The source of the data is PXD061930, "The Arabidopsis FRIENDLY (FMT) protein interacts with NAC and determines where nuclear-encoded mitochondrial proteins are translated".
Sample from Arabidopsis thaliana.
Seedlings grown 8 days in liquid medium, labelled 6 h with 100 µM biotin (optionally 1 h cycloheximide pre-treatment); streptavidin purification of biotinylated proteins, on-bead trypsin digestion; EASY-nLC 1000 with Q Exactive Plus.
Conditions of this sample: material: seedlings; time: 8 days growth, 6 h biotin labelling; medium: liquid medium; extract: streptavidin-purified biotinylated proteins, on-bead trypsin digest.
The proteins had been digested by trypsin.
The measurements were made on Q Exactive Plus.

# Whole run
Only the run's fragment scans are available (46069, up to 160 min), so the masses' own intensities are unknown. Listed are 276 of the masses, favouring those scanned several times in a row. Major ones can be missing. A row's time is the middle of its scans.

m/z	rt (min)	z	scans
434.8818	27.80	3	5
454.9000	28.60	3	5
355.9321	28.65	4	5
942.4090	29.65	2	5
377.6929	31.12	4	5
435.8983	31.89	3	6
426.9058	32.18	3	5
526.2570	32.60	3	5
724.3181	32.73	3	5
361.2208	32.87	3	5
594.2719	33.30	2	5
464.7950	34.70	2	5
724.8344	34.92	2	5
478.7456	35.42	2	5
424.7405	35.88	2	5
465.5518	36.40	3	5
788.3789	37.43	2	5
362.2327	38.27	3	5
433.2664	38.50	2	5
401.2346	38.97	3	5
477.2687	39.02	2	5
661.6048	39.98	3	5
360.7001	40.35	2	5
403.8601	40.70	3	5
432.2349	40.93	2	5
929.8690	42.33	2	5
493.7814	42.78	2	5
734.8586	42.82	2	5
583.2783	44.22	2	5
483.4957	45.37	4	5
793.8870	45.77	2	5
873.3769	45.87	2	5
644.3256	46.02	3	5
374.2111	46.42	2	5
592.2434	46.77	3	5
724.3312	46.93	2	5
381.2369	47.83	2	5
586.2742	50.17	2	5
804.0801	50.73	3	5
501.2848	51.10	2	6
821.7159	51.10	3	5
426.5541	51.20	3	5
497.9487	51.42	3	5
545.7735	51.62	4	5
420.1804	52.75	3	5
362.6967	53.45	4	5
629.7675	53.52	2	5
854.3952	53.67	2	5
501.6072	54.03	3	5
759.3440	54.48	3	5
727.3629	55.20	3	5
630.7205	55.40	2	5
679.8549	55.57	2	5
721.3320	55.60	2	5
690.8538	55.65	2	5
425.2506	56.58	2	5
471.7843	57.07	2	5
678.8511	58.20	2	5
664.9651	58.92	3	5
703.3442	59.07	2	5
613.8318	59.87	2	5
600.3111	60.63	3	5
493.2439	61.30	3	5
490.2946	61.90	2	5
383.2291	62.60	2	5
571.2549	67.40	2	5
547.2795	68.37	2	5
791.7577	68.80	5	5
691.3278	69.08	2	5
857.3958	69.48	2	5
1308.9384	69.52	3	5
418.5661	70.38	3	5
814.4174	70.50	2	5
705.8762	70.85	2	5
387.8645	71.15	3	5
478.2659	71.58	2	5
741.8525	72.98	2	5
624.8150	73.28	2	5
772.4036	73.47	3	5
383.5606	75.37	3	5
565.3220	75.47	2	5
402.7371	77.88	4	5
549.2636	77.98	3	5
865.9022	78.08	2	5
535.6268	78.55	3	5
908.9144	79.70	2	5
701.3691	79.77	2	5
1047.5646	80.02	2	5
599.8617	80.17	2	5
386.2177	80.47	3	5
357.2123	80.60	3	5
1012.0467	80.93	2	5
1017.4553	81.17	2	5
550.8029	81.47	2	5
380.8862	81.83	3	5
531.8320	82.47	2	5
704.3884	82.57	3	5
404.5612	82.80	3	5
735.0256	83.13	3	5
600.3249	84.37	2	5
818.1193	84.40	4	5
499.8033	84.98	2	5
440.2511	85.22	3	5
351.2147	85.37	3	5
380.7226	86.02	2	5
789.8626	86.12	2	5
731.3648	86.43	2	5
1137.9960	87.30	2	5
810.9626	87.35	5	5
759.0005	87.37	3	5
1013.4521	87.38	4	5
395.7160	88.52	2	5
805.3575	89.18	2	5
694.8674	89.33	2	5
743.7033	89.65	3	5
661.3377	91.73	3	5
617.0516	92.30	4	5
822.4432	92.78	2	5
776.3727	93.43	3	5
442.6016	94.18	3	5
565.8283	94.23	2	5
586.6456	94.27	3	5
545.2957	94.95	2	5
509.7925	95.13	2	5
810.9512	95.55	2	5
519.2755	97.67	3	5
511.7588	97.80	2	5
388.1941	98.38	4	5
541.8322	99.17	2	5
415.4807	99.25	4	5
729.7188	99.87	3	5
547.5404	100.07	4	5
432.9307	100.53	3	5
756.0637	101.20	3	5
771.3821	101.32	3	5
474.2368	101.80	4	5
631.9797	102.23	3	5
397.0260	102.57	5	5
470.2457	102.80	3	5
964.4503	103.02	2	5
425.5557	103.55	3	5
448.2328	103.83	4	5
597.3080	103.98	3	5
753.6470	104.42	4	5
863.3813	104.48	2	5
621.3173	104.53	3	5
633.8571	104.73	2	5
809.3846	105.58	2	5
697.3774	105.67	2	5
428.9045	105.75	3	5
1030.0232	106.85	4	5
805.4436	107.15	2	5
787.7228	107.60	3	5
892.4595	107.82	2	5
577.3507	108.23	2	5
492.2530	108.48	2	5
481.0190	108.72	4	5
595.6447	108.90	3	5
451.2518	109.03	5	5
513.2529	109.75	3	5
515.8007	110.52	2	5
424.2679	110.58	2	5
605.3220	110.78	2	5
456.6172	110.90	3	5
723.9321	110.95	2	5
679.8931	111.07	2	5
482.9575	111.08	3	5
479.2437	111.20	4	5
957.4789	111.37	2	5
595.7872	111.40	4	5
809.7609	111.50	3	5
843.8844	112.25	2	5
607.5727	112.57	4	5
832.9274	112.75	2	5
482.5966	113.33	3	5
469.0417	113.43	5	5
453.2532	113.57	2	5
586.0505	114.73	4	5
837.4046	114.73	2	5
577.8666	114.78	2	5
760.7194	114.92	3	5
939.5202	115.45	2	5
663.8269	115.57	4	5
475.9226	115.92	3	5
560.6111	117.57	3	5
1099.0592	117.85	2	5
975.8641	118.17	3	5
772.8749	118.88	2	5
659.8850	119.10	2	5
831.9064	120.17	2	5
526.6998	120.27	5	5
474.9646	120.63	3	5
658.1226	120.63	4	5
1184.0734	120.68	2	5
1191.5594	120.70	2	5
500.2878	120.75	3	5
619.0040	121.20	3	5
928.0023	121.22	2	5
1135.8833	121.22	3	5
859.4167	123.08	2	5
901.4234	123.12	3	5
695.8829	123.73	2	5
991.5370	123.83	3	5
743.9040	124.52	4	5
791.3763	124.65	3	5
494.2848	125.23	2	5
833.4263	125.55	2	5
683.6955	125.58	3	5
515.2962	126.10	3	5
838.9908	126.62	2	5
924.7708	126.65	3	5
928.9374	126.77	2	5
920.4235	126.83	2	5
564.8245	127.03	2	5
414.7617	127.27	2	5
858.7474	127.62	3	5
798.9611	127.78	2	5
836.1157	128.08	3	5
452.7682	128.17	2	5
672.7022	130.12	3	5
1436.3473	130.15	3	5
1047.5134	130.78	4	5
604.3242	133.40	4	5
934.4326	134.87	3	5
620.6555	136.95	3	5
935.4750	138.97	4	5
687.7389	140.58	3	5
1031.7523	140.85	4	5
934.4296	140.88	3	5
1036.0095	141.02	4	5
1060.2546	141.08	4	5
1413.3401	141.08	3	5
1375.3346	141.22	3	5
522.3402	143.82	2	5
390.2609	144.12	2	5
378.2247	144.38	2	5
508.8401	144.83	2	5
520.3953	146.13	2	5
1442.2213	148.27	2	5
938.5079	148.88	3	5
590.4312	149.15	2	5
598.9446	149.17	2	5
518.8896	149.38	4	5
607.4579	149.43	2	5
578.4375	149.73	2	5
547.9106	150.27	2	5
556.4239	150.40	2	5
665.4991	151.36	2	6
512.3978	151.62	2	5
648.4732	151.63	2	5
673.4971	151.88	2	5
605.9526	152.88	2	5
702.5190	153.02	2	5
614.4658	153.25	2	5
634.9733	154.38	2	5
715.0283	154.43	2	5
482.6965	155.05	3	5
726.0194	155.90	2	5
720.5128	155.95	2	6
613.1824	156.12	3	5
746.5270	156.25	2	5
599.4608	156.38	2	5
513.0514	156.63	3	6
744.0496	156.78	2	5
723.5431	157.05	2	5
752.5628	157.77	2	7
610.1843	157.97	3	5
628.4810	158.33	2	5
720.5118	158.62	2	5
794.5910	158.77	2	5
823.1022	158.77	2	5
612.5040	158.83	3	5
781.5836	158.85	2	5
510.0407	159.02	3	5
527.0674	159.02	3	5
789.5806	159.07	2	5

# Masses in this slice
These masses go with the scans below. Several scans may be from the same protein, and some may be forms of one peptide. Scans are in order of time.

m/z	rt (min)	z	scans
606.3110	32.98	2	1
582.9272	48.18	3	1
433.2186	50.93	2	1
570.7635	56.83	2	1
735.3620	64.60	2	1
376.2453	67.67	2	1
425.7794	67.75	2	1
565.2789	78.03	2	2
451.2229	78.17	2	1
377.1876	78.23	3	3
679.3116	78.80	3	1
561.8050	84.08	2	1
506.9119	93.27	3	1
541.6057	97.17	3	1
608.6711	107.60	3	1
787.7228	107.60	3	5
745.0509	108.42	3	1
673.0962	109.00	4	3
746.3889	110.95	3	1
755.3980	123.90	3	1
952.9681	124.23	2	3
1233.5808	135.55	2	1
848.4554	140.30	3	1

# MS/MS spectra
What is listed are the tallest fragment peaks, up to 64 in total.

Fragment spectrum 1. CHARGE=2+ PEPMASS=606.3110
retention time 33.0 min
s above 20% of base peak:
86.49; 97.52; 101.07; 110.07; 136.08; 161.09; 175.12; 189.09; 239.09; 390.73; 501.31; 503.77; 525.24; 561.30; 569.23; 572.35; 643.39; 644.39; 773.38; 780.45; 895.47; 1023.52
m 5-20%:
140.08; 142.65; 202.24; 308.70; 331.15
Leading candidate: STQDHAAAAIAR
Confidence: almost certain
Could also be: none found
Identified fragments: 101.07 [immonium Q] | 110.07 [immonium H] | 161.09 [a2] | 175.12 [y1] | 189.09 [b2] | 390.73 [y8^2] | 501.31 [y5] | 569.23 [b5] | 572.35 [y6] | 643.39 [y7] | 780.45 [y8] | 895.47 [y9] | 1023.52 [y10]

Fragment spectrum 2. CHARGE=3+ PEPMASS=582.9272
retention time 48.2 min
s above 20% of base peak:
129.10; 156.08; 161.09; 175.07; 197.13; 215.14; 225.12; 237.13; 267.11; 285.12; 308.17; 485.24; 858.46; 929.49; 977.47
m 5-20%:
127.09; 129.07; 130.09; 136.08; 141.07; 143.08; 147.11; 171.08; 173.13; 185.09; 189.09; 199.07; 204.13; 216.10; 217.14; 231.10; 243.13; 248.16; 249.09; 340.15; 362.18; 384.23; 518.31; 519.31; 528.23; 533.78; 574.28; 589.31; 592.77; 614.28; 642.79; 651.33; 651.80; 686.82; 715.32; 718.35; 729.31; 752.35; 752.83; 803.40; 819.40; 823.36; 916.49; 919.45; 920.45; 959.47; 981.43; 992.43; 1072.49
Leading candidate: ELDSTEDKNTESIEH
Confidence: almost certain
Could also be: none found
Identified fragments: 156.08 [y1] | 215.14 [a2] | 225.12 [b2-H2O] | 243.13 [b2] | 267.11 [y2-H2O] | 285.12 [y2] | 340.15 [b3-H2O] | 485.24 [y4] | 528.23 [b5-H2O] | 614.28 [y5] | 642.79 [y11-H2O^2] | 651.80 [y11^2] | 715.32 [y6] | 752.83 [y13^2] | 1072.49 [y9]

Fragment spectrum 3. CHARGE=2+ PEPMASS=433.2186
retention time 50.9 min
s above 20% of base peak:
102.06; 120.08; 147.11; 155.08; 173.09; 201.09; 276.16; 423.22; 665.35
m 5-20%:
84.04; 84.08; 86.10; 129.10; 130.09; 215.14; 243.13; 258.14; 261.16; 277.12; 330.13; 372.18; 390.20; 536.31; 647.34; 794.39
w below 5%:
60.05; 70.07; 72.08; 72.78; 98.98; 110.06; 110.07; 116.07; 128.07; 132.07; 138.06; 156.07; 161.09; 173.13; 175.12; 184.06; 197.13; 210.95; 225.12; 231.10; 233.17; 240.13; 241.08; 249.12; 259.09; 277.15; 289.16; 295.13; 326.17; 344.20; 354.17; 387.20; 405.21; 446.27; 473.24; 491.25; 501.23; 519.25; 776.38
Leading candidate: AEEIFEK
Confidence: almost certain
Could also be: none found
Identified fragments: 84.04 [immonium E-H2O] | 84.08 [immonium K-NH3] | 86.10 [immonium L/I] | 102.06 [immonium E] | 120.08 [immonium F] | 129.10 [y1-H2O] | 130.09 [y1-NH3] | 147.11 [y1] | 173.09 [a2] | 201.09 [b2] | 215.14 [internal EI-CO] | 225.12 [internal EI-H2O] | 231.10 [internal EE-CO] | 233.17 [internal IF-CO] | 241.08 [internal EE-H2O] | 243.13 [internal EI] | 249.12 [internal FE-CO] | 258.14 [y2-H2O] | 259.09 [internal EE] | 261.16 [internal IF] | 276.16 [y2] | 277.12 [internal FE] | 330.13 [b3] | 390.20 [internal EIF] | 405.21 [y3-H2O] | 423.22 [y3] | 519.25 [internal EEIF] | 536.31 [y4] | 647.34 [y5-H2O] | 665.35 [y5] | 776.38 [y6-H2O] | 794.39 [y6]

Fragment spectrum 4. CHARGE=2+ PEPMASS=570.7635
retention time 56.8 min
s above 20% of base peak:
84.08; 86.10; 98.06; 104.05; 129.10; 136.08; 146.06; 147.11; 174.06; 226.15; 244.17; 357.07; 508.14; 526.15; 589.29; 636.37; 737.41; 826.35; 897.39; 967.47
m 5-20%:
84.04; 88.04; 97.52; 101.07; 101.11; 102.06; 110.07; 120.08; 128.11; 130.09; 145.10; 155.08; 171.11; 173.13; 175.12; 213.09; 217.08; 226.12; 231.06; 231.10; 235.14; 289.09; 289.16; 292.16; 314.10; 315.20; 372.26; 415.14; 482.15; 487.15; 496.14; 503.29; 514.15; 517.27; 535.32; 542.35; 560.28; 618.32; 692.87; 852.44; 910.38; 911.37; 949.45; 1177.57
Leading candidate: [Acetyl]-MDDTTYKPK
Confidence: almost certain
Could also be: none found
Identified fragments: 84.08 [immonium K-NH3] | 88.04 [immonium D] | 101.11 [immonium K] | 104.05 [immonium M] | 129.10 [y1-H2O] | 130.09 [y1-NH3] | 136.08 [immonium Y] | 146.06 [a1] | 147.11 [y1] | 174.06 [b1] | 226.15 [y2-H2O] | 244.17 [y2] | 289.09 [b2] | 372.26 [y3] | 487.15 [b4-H2O] | 535.32 [y4] | 636.37 [y5] | 737.41 [y6] | 852.44 [y7] | 949.45 [y8-H2O] | 967.47 [y8]

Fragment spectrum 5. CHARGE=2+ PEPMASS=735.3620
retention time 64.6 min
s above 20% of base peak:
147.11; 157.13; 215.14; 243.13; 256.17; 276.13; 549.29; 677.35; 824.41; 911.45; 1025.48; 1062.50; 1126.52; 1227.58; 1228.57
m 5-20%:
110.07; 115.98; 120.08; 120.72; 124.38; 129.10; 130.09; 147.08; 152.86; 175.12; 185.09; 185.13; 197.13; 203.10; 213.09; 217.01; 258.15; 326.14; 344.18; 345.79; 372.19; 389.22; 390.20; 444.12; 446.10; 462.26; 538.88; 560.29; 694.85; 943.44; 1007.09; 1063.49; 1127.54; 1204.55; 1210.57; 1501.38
Leading candidate: LETTNSFQSSVEK
Confidence: almost certain
Could also be: none found
Identified fragments: 120.08 [immonium F] | 129.10 [y1-H2O] | 130.09 [y1-NH3] | 147.11 [y1] | 185.09 [internal TT-H2O] | 203.10 [internal TT] | 215.14 [a2] | 243.13 [b2] | 258.15 [y2-H2O] | 276.13 [internal FQ] | 344.18 [b3] | 462.26 [y4] | 549.29 [y5] | 677.35 [y6] | 824.41 [y7] | 911.45 [y8] | 1025.48 [y9] | 1126.52 [y10] | 1210.57 [y11-NH3] | 1227.58 [y11]

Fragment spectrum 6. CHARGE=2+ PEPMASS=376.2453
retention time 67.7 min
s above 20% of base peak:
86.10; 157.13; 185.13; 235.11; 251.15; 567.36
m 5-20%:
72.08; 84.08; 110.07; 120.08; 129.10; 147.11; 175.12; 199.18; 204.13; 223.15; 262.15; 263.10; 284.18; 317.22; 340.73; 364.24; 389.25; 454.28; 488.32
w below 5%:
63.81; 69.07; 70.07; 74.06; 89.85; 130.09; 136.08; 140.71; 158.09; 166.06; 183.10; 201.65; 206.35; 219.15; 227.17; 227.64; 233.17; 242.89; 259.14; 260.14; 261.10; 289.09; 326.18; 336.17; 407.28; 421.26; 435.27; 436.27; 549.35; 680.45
Leading candidate: ALLHLGK
Confidence: almost certain
Could also be: none found
Identified fragments: 84.08 [immonium K-NH3] | 86.10 [immonium L/I] | 110.07 [immonium H] | 129.10 [y1-H2O] | 130.09 [y1-NH3] | 147.11 [y1] | 157.13 [a2] | 185.13 [b2] | 199.18 [internal LL-CO] | 204.13 [y2] | 223.15 [internal LH-CO] | 227.17 [internal LL] | 227.64 [y4^2] | 251.15 [internal LH] | 284.18 [y5^2] | 317.22 [y3] | 340.73 [y6^2] | 364.24 [internal LLH] | 407.28 [a4] | 421.26 [internal LHLG] | 435.27 [b4] | 436.27 [y4-H2O] | 454.28 [y4] | 567.36 [y5] | 680.45 [y6]

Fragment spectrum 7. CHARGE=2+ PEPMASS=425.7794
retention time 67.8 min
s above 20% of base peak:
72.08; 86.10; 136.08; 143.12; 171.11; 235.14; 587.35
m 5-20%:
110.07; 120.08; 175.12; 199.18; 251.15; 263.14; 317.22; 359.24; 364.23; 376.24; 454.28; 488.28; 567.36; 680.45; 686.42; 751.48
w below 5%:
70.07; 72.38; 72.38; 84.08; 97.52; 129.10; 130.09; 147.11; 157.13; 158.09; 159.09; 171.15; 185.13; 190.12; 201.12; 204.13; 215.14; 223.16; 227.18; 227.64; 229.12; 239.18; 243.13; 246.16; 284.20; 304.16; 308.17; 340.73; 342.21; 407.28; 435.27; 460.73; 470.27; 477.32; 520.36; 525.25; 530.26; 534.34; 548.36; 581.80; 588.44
Relative to scan 6, this peptide measures about 99.07 Da heavier. Recurring here: scan 6's y1, y2, y3, y4, y4^2, y5, y6 and y6^2. Moved by the same mass: that scan's b2 to 284.20 (b3 here), b4 to 534.34 (b5 here).
Leading candidate: VALLHLGK
Confidence: almost certain
Could also be: none found
Identified fragments: 72.08 [immonium V] | 84.08 [immonium K-NH3] | 86.10 [immonium L/I] | 110.07 [immonium H] | 129.10 [y1-H2O] | 130.09 [y1-NH3] | 143.12 [a2] | 147.11 [y1] | 157.13 [internal AL-CO] | 171.11 [b2] | 185.13 [internal AL] | 199.18 [internal LL-CO] | 204.13 [y2] | 223.16 [internal LH-CO] | 227.18 [internal LL] | 227.64 [y4^2] | 251.15 [internal LH] | 284.20 [b3] | 308.17 [internal HLG] | 317.22 [y3] | 340.73 [y6^2] | 364.23 [internal LLH] | 376.24 [y7^2] | 435.27 [internal ALLH] | 454.28 [y4] | 477.32 [internal LLHL] | 534.34 [b5] | 567.36 [y5] | 680.45 [y6] | 751.48 [y7]
Probable second peptide in the scan: YVVELAR (2+), giving 175.12 [y1] | 246.16 [y2] | 263.14 [b2] | 359.24 [y3] | 488.28 [y4] | 587.35 [y5] | 686.42 [y6]

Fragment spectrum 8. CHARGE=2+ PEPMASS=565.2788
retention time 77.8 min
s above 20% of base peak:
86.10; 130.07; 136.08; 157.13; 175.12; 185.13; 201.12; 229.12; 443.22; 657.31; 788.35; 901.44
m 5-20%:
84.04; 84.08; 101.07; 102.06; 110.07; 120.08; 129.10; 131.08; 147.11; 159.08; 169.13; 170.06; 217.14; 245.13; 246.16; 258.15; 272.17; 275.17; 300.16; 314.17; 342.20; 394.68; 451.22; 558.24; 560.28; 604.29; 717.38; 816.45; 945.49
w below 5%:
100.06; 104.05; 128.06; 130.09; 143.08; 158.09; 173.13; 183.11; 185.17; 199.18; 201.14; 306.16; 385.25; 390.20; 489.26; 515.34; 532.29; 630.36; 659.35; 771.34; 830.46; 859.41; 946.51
Leading candidate: DIIMVDHMR
Confidence: almost certain
Could also be: none found
Identified fragments: 86.10 [immonium L/I] | 104.05 [immonium M] | 110.07 [immonium H] | 158.09 [y1-NH3] | 175.12 [y1] | 201.12 [a2] | 217.14 [internal IM-CO] | 229.12 [b2] | 245.13 [internal IM] | 306.16 [y2] | 342.20 [b3] | 394.68 [y6^2] | 443.22 [y3] | 451.22 [y7^2] | 558.24 [y4] | 657.31 [y5] | 788.35 [y6] | 901.44 [y7]

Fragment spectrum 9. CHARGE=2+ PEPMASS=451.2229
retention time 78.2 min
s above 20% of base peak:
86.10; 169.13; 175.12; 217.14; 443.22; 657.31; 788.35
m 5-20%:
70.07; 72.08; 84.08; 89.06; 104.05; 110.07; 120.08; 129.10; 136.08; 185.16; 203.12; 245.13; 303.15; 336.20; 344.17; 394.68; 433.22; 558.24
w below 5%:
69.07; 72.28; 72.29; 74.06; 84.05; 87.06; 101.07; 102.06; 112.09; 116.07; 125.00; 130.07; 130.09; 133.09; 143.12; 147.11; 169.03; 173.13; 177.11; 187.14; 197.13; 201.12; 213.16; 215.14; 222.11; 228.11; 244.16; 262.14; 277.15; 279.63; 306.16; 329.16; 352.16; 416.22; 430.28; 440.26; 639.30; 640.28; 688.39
Against scan 8, the neutral mass is about 228.11 Da lighter. Recurring here: that scan's y1, y2, y3, y4, y5, y6 and y6^2.
Leading candidate: IMVDHMR
Confidence: almost certain
Could also be: none found
Identified fragments: 72.08 [immonium V] | 86.10 [immonium L/I] | 104.05 [immonium M] | 110.07 [immonium H] | 112.09 [immonium R-NH3] | 175.12 [y1] | 217.14 [a2] | 245.13 [b2] | 279.63 [y4^2] | 306.16 [y2] | 329.16 [y5^2] | 352.16 [internal VDH] | 394.68 [y6^2] | 443.22 [y3] | 558.24 [y4] | 639.30 [y5-H2O] | 640.28 [y5-NH3] | 657.31 [y5] | 788.35 [y6]

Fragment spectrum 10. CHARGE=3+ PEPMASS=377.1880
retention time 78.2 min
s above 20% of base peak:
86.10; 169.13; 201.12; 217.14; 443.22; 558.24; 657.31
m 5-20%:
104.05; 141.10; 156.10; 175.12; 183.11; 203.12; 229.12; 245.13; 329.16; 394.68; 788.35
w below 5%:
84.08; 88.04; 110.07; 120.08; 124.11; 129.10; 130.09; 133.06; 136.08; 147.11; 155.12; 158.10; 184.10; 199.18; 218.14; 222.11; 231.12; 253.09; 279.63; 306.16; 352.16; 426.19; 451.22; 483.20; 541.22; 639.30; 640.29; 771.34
Same neutral mass as scan 8, at another charge and at about the same time. The peaks in common include that scan's y1, y2, y3, y4, y5, y6, y6^2 and y7^2.
Leading candidate: DIIMVDHMR
Confidence: almost certain
Could also be: none found
Identified fragments: 86.10 [immonium L/I] | 88.04 [a1] | 104.05 [immonium M] | 110.07 [immonium H] | 175.12 [y1] | 201.12 [a2] | 203.12 [internal MV-CO] | 217.14 [internal IM-CO] | 222.11 [y3^2] | 229.12 [b2] | 231.12 [internal MV] | 245.13 [internal IM] | 253.09 [internal DH] | 279.63 [y4^2] | 306.16 [y2] | 329.16 [y5^2] | 352.16 [internal VDH] | 394.68 [y6^2] | 426.19 [y3-NH3] | 443.22 [y3] | 451.22 [y7^2] | 483.20 [internal MVDH] | 541.22 [y4-NH3] | 558.24 [y4] | 639.30 [y5-H2O] | 640.29 [y5-NH3] | 657.31 [y5] | 788.35 [y6]

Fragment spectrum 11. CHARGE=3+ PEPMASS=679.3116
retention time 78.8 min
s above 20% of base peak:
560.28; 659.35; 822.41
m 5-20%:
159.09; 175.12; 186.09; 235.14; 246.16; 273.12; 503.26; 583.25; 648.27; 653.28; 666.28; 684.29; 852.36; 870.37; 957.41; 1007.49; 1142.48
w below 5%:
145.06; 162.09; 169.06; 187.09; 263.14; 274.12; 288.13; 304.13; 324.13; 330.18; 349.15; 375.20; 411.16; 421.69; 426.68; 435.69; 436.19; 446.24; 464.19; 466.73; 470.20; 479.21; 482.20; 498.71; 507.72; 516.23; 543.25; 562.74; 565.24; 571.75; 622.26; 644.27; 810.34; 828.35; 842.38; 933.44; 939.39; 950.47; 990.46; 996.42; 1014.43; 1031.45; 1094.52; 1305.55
Leading candidate: unassigned

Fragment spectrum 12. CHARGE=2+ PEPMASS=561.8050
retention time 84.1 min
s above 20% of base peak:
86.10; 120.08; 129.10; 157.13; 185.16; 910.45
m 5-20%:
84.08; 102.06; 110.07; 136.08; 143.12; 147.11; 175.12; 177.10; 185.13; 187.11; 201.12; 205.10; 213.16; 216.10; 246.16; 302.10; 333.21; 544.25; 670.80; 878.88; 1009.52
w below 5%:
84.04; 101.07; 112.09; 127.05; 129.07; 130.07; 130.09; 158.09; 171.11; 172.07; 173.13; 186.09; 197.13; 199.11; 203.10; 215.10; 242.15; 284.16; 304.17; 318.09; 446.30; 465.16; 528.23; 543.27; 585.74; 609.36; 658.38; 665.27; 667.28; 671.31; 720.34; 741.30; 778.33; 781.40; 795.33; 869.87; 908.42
Leading candidate: LVDDAYLSVK
Confidence: almost certain
Could also be: none found
Identified fragments: 84.08 [immonium K-NH3] | 86.10 [immonium L/I] | 129.10 [y1-H2O] | 130.09 [y1-NH3] | 136.08 [immonium Y] | 147.11 [y1] | 173.13 [internal LS-CO] | 185.16 [a2] | 187.11 [internal SV] | 201.12 [internal LS] | 213.16 [b2] | 215.10 [internal VD] | 302.10 [internal DDA] | 333.21 [y3] | 446.30 [y4] | 465.16 [internal DDAY] | 609.36 [y5] | 910.45 [y8] | 1009.52 [y9]

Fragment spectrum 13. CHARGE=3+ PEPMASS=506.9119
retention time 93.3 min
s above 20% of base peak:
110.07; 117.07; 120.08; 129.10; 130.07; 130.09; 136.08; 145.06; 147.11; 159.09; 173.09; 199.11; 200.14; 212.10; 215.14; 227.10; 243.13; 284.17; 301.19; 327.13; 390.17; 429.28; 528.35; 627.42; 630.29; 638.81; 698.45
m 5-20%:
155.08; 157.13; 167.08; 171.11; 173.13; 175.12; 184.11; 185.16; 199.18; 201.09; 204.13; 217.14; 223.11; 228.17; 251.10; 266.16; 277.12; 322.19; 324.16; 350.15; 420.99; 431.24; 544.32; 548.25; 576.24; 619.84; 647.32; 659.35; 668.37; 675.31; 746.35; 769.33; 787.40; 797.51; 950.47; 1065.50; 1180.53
Leading candidate: IEPNDYQDLFHK
Confidence: almost certain
Could also be: none found
Identified fragments: 110.07 [immonium H] | 120.08 [immonium F] | 129.10 [y1-H2O] | 130.09 [y1-NH3] | 136.08 [immonium Y] | 147.11 [y1] | 215.14 [a2] | 243.13 [b2] | 266.16 [y2-H2O] | 284.17 [y2] | 327.13 [internal PND] | 431.24 [y3] | 544.32 [y4] | 630.29 [y10-NH3^2] | 638.81 [y10^2] | 659.35 [y5] | 787.40 [y6] | 950.47 [y7] | 1065.50 [y8]
Probable second peptide in the scan: GSPEYWVAVVKPGK (3+), giving 145.06 [b2] | 204.13 [y2] | 301.19 [y3] | 429.28 [y4] | 528.35 [y5] | 627.42 [y6] | 698.45 [y7]

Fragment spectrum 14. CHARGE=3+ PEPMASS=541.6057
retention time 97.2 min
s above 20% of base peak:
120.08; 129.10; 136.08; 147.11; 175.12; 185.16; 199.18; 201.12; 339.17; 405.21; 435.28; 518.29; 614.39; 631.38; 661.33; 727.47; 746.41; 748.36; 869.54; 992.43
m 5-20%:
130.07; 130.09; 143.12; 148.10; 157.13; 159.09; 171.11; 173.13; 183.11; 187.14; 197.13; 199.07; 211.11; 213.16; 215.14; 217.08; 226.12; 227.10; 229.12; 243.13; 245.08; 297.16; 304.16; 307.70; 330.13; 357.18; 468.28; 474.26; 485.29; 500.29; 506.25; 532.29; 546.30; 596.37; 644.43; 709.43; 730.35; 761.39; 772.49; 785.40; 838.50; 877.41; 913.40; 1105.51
Leading candidate: FRELDSEDLLTER
Confidence: almost certain
Could also be: none found
Identified fragments: 120.08 [immonium F] | 175.12 [y1] | 304.16 [y2] | 405.21 [y3] | 500.29 [y4-H2O] | 518.29 [y4] | 546.30 [b4] | 631.38 [y5] | 661.33 [b5] | 730.35 [b6-H2O] | 746.41 [y6] | 748.36 [b6] | 877.41 [b7] | 992.43 [b8] | 1105.51 [b9]

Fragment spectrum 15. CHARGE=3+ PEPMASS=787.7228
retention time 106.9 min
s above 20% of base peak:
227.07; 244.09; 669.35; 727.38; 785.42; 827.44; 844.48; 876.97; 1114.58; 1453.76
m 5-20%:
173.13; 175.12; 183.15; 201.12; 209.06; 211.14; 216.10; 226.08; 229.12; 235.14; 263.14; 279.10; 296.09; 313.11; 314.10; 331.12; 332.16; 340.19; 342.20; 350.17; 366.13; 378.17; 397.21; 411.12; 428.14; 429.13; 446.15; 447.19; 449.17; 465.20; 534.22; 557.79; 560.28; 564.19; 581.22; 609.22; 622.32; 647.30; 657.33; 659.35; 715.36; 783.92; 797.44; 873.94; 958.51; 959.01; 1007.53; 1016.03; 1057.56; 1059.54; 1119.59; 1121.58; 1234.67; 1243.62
Leading candidate: DQSDYVSIPIEGPYKPPHYR
Confidence: almost certain
Could also be: none found
Identified fragments: 173.13 [internal SI-CO] | 175.12 [y1] | 183.15 [internal IP-CO] | 201.12 [internal SI] | 211.14 [internal IP] | 216.10 [a2] | 226.08 [b2-H2O] | 227.07 [b2-NH3] | 235.14 [internal YV-CO] | 244.09 [b2] | 263.14 [internal YV] | 279.10 [internal DY] | 313.11 [b3-H2O] | 314.10 [b3-NH3] | 331.12 [b3] | 332.16 [internal YVS-H2O] | 340.19 [internal PIE] | 350.17 [internal YVS] | 366.13 [internal SDY] | 378.17 [internal DYV] | 397.21 [internal PIEG] | 428.14 [b4-H2O] | 429.13 [b4-NH3] | 446.15 [b4] | 447.19 [internal EGPY] | 465.20 [internal SDYV] | 557.79 [y9^2] | 581.22 [a5] | 609.22 [b5] | 622.32 [y10^2] | 657.33 [internal PIEGPY] | 669.35 [y5] | 727.38 [y12^2] | 783.92 [y13^2] | 797.44 [y6] | 827.44 [y14^2] | 876.97 [y15^2] | 958.51 [y16^2] | 1016.03 [y17^2] | 1057.56 [y8] | 1059.54 [y18^2] | 1114.58 [y9] | 1243.62 [y10] | 1453.76 [y12]

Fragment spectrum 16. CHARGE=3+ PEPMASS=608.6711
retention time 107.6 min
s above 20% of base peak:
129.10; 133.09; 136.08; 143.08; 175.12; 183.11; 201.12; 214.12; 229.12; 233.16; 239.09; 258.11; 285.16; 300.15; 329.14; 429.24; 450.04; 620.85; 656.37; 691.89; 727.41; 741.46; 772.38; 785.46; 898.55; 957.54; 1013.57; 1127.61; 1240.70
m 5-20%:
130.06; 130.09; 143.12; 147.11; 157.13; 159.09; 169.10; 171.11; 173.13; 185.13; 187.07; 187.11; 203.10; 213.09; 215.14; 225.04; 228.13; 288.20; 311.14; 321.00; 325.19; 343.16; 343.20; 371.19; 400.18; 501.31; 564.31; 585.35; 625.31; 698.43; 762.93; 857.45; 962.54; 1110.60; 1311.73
Leading candidate: LDAAAAALNDLSLRPQGK
Confidence: almost certain
Could also be: none found
Identified fragments: 129.10 [y1-H2O] | 130.09 [y1-NH3] | 143.08 [internal AA] | 147.11 [y1] | 157.13 [internal AL-CO] | 185.13 [internal AL] | 187.07 [internal DA] | 187.11 [y2-NH3] | 201.12 [a2] | 214.12 [internal AAA] | 228.13 [internal LN] | 229.12 [b2] | 258.11 [internal DAA] | 285.16 [internal AAAA] | 300.15 [b3] | 329.14 [internal DAAA] | 343.16 [internal LND] | 371.19 [b4] | 429.24 [y4] | 564.31 [y10^2] | 585.35 [y5] | 620.85 [y11^2] | 656.37 [y12^2] | 691.89 [y13^2] | 698.43 [y6] | 727.41 [y14^2] | 762.93 [y15^2] | 785.46 [y7] | 898.55 [y8] | 1013.57 [y9] | 1110.60 [y10-NH3] | 1127.61 [y10] | 1240.70 [y11] | 1311.73 [y12]

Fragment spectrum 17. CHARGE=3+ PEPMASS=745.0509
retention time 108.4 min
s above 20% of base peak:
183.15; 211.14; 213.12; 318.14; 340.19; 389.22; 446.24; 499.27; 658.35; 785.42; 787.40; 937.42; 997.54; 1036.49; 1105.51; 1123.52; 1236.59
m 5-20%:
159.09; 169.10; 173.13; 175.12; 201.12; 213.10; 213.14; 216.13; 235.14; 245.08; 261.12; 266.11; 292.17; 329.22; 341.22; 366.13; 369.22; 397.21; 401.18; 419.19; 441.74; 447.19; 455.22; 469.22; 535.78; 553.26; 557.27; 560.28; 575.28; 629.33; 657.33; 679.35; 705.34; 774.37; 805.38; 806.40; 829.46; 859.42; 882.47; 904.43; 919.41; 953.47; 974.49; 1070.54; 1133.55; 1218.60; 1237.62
Leading candidate: LSKDQSDYVSIPIEGPYKPP
Confidence: almost certain
Could also be: none found
Identified fragments: 173.13 [a2] | 183.15 [internal IP-CO] | 201.12 [b2] | 211.14 [internal IP] | 213.12 [y2] | 216.13 [internal SK] | 261.12 [internal PY] | 292.17 [internal YK] | 318.14 [internal GPY] | 329.22 [b3] | 340.19 [internal PIE] | 341.22 [y3] | 366.13 [internal SDY] | 389.22 [internal PYK] | 397.21 [internal PIEG] | 441.74 [y8-H2O^2] | 446.24 [internal GPYK] | 447.19 [internal EGPY] | 469.22 [b8^2] | 499.27 [y9^2] | 553.26 [b10-H2O^2] | 657.33 [internal PIEGPY] | 658.35 [y6] | 774.37 [b7] | 787.40 [y7] | 882.47 [y8-H2O] | 919.41 [b8-H2O] | 937.42 [b8] | 997.54 [y9] | 1036.49 [b9] | 1105.51 [b10-H2O] | 1123.52 [b10] | 1218.60 [b11-H2O] | 1236.59 [b11]

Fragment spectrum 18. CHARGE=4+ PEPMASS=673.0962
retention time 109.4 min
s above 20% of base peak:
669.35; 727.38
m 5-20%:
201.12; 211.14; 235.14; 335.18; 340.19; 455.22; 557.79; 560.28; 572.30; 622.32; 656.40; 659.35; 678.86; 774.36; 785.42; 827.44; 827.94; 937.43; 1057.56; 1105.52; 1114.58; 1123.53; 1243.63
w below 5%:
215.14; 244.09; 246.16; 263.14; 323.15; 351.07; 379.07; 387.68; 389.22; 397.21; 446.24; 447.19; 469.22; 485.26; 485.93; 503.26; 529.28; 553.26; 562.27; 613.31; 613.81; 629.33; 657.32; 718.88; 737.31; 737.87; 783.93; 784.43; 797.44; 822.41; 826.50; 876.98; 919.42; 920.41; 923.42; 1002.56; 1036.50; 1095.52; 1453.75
Compared with scan 15, the neutral mass is about 328.21 Da heavier. Recurring here: that scan's y9^2, y10, y10^2, y12, y12^2, y13^2, y14^2 and y15^2. Moved by the same mass: scan 15's b2 to 572.30 (b5 here), b4 to 774.36 (b7 here), b5 to 937.43 (b8 here).
Leading candidate: LSKDQSDYVSIPIEGPYKPPHYR
Confidence: almost certain
Could also be: none found
Identified fragments: 201.12 [b2] | 211.14 [internal IP] | 235.14 [internal YV-CO] | 244.09 [internal DQ] | 263.14 [internal YV] | 335.18 [y5^2] | 340.19 [internal PIE] | 387.68 [b7^2] | 389.22 [internal PYK] | 397.21 [internal PIEG] | 446.24 [internal GPYK] | 447.19 [internal EGPY] | 469.22 [b8^2] | 485.26 [y12^3] | 529.28 [y8^2] | 553.26 [b10-H2O^2] | 557.79 [y9^2] | 562.27 [b10^2] | 572.30 [b5] | 613.31 [y10-H2O^2] | 613.81 [y10-H2O^2+i] | 622.32 [y10^2] | 669.35 [y5] | 678.86 [y11^2] | 718.88 [y12-NH3^2] | 727.38 [y12^2] | 774.36 [b7] | 783.93 [y13^2] | 784.43 [y13^2+i] | 797.44 [y6] | 827.44 [y14^2] | 827.94 [y14^2+i] | 876.98 [y15^2] | 919.42 [b8-H2O] | 937.43 [b8] | 1036.50 [b9] | 1057.56 [y8] | 1105.52 [b10-H2O] | 1114.58 [y9] | 1123.53 [b10] | 1243.63 [y10] | 1453.75 [y12]

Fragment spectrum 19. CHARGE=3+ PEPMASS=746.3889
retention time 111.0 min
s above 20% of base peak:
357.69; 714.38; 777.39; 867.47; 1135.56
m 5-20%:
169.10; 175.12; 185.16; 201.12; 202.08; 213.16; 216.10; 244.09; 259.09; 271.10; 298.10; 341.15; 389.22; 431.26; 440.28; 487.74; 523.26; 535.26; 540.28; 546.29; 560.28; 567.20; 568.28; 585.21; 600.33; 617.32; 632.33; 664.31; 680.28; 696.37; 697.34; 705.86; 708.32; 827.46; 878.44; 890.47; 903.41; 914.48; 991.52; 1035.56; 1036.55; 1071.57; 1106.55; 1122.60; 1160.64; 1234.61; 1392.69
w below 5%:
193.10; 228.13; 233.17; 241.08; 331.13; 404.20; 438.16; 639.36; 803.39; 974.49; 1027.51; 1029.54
Leading candidate: FLQLHLDPASSNSLPAN[Deamidated]GNIK
Confidence: almost certain
Could also be: none found
Identified fragments: 233.17 [a2] | 244.09 [internal AN[Deamidated]G] | 341.15 [internal PAN[Deamidated]G] | 357.69 [y7^2] | 389.22 [b3] | 431.26 [y4] | 546.29 [y5] | 617.32 [y6] | 639.36 [b5] | 697.34 [y7-NH3] | 705.86 [b13^2] | 714.38 [y7] | 827.46 [y8] | 867.47 [b7] | 914.48 [y9] | 1035.56 [b9] | 1036.55 [y20-H2O^2] | 1122.60 [b10] | 1392.69 [b13-H2O]

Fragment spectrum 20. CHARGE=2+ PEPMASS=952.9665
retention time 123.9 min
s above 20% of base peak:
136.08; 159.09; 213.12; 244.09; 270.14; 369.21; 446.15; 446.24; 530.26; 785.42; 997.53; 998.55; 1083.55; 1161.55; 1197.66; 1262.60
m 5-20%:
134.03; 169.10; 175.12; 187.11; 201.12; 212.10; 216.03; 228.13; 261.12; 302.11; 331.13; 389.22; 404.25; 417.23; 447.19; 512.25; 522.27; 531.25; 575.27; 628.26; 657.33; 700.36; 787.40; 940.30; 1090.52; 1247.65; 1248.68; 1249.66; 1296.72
Compared with scan 17, the neutral mass is about 328.21 Da lighter. Shared peaks include scan 17's y2, y7 and y9. Moved by the same mass: scan 17's b7 to 446.15 (b4 here).
Leading candidate: DQSDYVSIPIEGPYKPP
Confidence: almost certain
Could also be: none found
Identified fragments: 136.08 [immonium Y] | 213.12 [y2] | 244.09 [b2] | 331.13 [b3] | 389.22 [internal PYK] | 446.15 [b4] | 657.33 [internal PIEGPY] | 787.40 [y7] | 997.53 [y9] | 1197.66 [y11] | 1296.72 [y12]

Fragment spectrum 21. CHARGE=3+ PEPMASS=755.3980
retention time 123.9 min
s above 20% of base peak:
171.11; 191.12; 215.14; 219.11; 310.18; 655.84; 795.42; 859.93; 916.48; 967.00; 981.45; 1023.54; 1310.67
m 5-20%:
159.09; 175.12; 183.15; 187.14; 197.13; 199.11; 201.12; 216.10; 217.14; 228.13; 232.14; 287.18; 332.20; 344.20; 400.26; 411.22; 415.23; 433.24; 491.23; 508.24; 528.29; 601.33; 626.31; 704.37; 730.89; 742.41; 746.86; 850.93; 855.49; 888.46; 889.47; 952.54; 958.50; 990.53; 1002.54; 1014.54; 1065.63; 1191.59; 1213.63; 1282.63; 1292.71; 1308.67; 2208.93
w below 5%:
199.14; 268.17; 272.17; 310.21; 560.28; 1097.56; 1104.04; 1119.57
Leading candidate: AFLTLEELRPLPEETNTYK
Confidence: almost certain
Could also be: none found
Identified fragments: 187.14 [internal LT-CO] | 191.12 [a2] | 197.13 [internal LT-H2O] | 215.14 [internal LT] | 216.10 [internal TN] | 219.11 [b2] | 310.18 [y2] | 332.20 [b3] | 411.22 [y3] | 415.23 [b4-H2O] | 433.24 [b4] | 491.23 [y8^2] | 508.24 [y4-NH3] | 528.29 [b9-H2O^2] | 626.31 [y5] | 730.89 [y12^2] | 795.42 [y13^2] | 850.93 [y14-H2O^2] | 859.93 [y14^2] | 916.48 [y15^2] | 967.00 [y16^2] | 981.45 [y8] | 1014.54 [y17-H2O^2] | 1023.54 [y17^2] | 1191.59 [y10]

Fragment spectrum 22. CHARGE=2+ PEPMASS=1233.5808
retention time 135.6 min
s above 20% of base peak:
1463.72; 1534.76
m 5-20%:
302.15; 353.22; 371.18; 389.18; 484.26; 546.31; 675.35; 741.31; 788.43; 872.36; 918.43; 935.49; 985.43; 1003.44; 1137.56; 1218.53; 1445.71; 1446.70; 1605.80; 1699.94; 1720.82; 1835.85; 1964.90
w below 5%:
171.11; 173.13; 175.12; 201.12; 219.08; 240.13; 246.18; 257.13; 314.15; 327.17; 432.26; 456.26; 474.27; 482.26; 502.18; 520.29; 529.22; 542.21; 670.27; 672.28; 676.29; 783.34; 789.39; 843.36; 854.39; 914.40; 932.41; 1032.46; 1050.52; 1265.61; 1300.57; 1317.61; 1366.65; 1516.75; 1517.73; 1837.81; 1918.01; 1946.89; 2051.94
Leading candidate: GLMSIEDDAAPTQSDFIENWVK
Confidence: almost certain
Could also be: none found
Identified fragments: 171.11 [b2] | 173.13 [internal SI-CO] | 201.12 [internal SI] | 219.08 [internal MS] | 240.13 [internal AAP] | 246.18 [y2] | 302.15 [b3] | 327.17 [internal PTQ] | 371.18 [b4-H2O] | 389.18 [b4] | 432.26 [y3] | 484.26 [b5-H2O] | 546.31 [y4] | 675.35 [y5] | 788.43 [y6] | 843.36 [b8-H2O] | 914.40 [b9-H2O] | 918.43 [y16^2] | 932.41 [b9] | 935.49 [y7] | 985.43 [b10-H2O] | 1003.44 [b10] | 1050.52 [y8] | 1137.56 [y9] | 1265.61 [y10] | 1366.65 [y11] | 1445.71 [y12-H2O] | 1446.70 [y12-NH3] | 1463.72 [y12] | 1516.75 [y13-H2O] | 1517.73 [y13-NH3] | 1534.76 [y13] | 1605.80 [y14] | 1720.82 [y15] | 1835.85 [y16] | 1946.89 [y17-H2O] | 1964.90 [y17]

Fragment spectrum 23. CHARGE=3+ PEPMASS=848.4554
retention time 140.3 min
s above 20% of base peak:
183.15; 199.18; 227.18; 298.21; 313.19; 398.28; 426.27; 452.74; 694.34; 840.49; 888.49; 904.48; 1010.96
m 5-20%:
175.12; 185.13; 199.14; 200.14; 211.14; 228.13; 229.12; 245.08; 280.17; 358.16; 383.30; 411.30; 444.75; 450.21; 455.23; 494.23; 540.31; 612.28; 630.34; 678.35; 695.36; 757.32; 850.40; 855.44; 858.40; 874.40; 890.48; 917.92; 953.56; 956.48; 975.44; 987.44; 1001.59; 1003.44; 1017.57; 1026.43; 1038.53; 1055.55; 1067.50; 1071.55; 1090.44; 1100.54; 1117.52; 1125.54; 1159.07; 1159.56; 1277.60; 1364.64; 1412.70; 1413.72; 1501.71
Leading candidate: VVNIPNSMTVLDELLPISIEM[Oxidation]AK selected as M+1
Confidence: highly likely
Could also be: none found
Identified fragments: 199.14 [b2] | 200.14 [y2-H2O] | 313.19 [b3] | 358.16 [internal LDE] | 398.28 [a4] | 426.27 [b4] | 452.74 [y8^2] | 494.23 [y4] | 540.31 [internal PISIE] | 630.34 [y11^2] | 694.34 [y6] | 840.49 [y8-CH4SO] | 855.44 [b8] | 904.48 [y8] | 953.56 [y9-CH4SO] | 956.48 [b9] | 1017.57 [y9] | 1038.53 [b10-NH3] | 1055.55 [b10] | 1412.70 [b13]

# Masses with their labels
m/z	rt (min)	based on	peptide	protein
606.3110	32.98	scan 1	STQDHAAAAIAR	SAHH1 (or a close relative)
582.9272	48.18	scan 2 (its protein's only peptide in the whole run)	ELDSTEDKNTESIEH	hypothetical protein (A0A7G2E352) (rests on one peptide)
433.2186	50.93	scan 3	AEEIFEK	SAHH1
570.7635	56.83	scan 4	[Acetyl]-MDDTTYKPK	RHM2
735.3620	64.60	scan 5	LETTNSFQSSVEK	Synergin gamma C-terminal domain-containing protein (F4HYL8)
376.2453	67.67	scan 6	ALLHLGK	SAHH1
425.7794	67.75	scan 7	VALLHLGK	SAHH1
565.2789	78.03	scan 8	DIIMVDHMR	SAHH1 (or a close relative)
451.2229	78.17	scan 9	IMVDHMR	SAHH1 (or a close relative)
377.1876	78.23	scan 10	DIIMVDHMR	SAHH1 (or a close relative)
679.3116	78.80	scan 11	unlabelled	-
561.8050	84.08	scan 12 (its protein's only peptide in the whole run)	LVDDAYLSVK	At5g59250 (rests on one peptide)
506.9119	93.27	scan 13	IEPNDYQDLFHK	Synergin gamma C-terminal domain-containing protein (F4HYL8)
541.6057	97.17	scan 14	FRELDSEDLLTER	Synergin gamma C-terminal domain-containing protein (F4HYL8)
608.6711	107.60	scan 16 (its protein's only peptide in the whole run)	LDAAAAALNDLSLRPQGK	PFD5 (rests on one peptide)
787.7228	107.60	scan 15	DQSDYVSIPIEGPYKPPHYR	SAHH1
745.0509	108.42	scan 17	LSKDQSDYVSIPIEGPYKPP	SAHH1
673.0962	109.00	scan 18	LSKDQSDYVSIPIEGPYKPPHYR	SAHH1
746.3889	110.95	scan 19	FLQLHLDPASSNSLPAN[Deamidated]GNIK	At1g60070
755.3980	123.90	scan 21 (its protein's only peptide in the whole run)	AFLTLEELRPLPEETNTYK	PFD1 (rests on one peptide)
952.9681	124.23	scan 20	DQSDYVSIPIEGPYKPP	SAHH1
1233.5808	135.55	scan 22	GLMSIEDDAAPTQSDFIENWVK	BCA4
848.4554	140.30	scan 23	VVNIPNSMTVLDELLPISIEM[Oxidation]AK selected as M+1	RHM1

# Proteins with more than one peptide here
- Scans 1, 3, 6, 7, 8, 9, 10, 15, 17, 18 and 20: 10 peptides of Adenosylhomocysteinase 1 (SAHH1, O23255). These scans cover residues 90-101, 153-159, 329-337, 447-454 and 462-484 of its 485 residues. 3 of the peptides could also come from a close relative.
- Scans 5, 13 and 14: 3 peptides of Synergin gamma C-terminal domain-containing protein (At1g54920, F4HYL8). These scans cover residues 321-333, 570-581 and 657-669 of its 901 residues.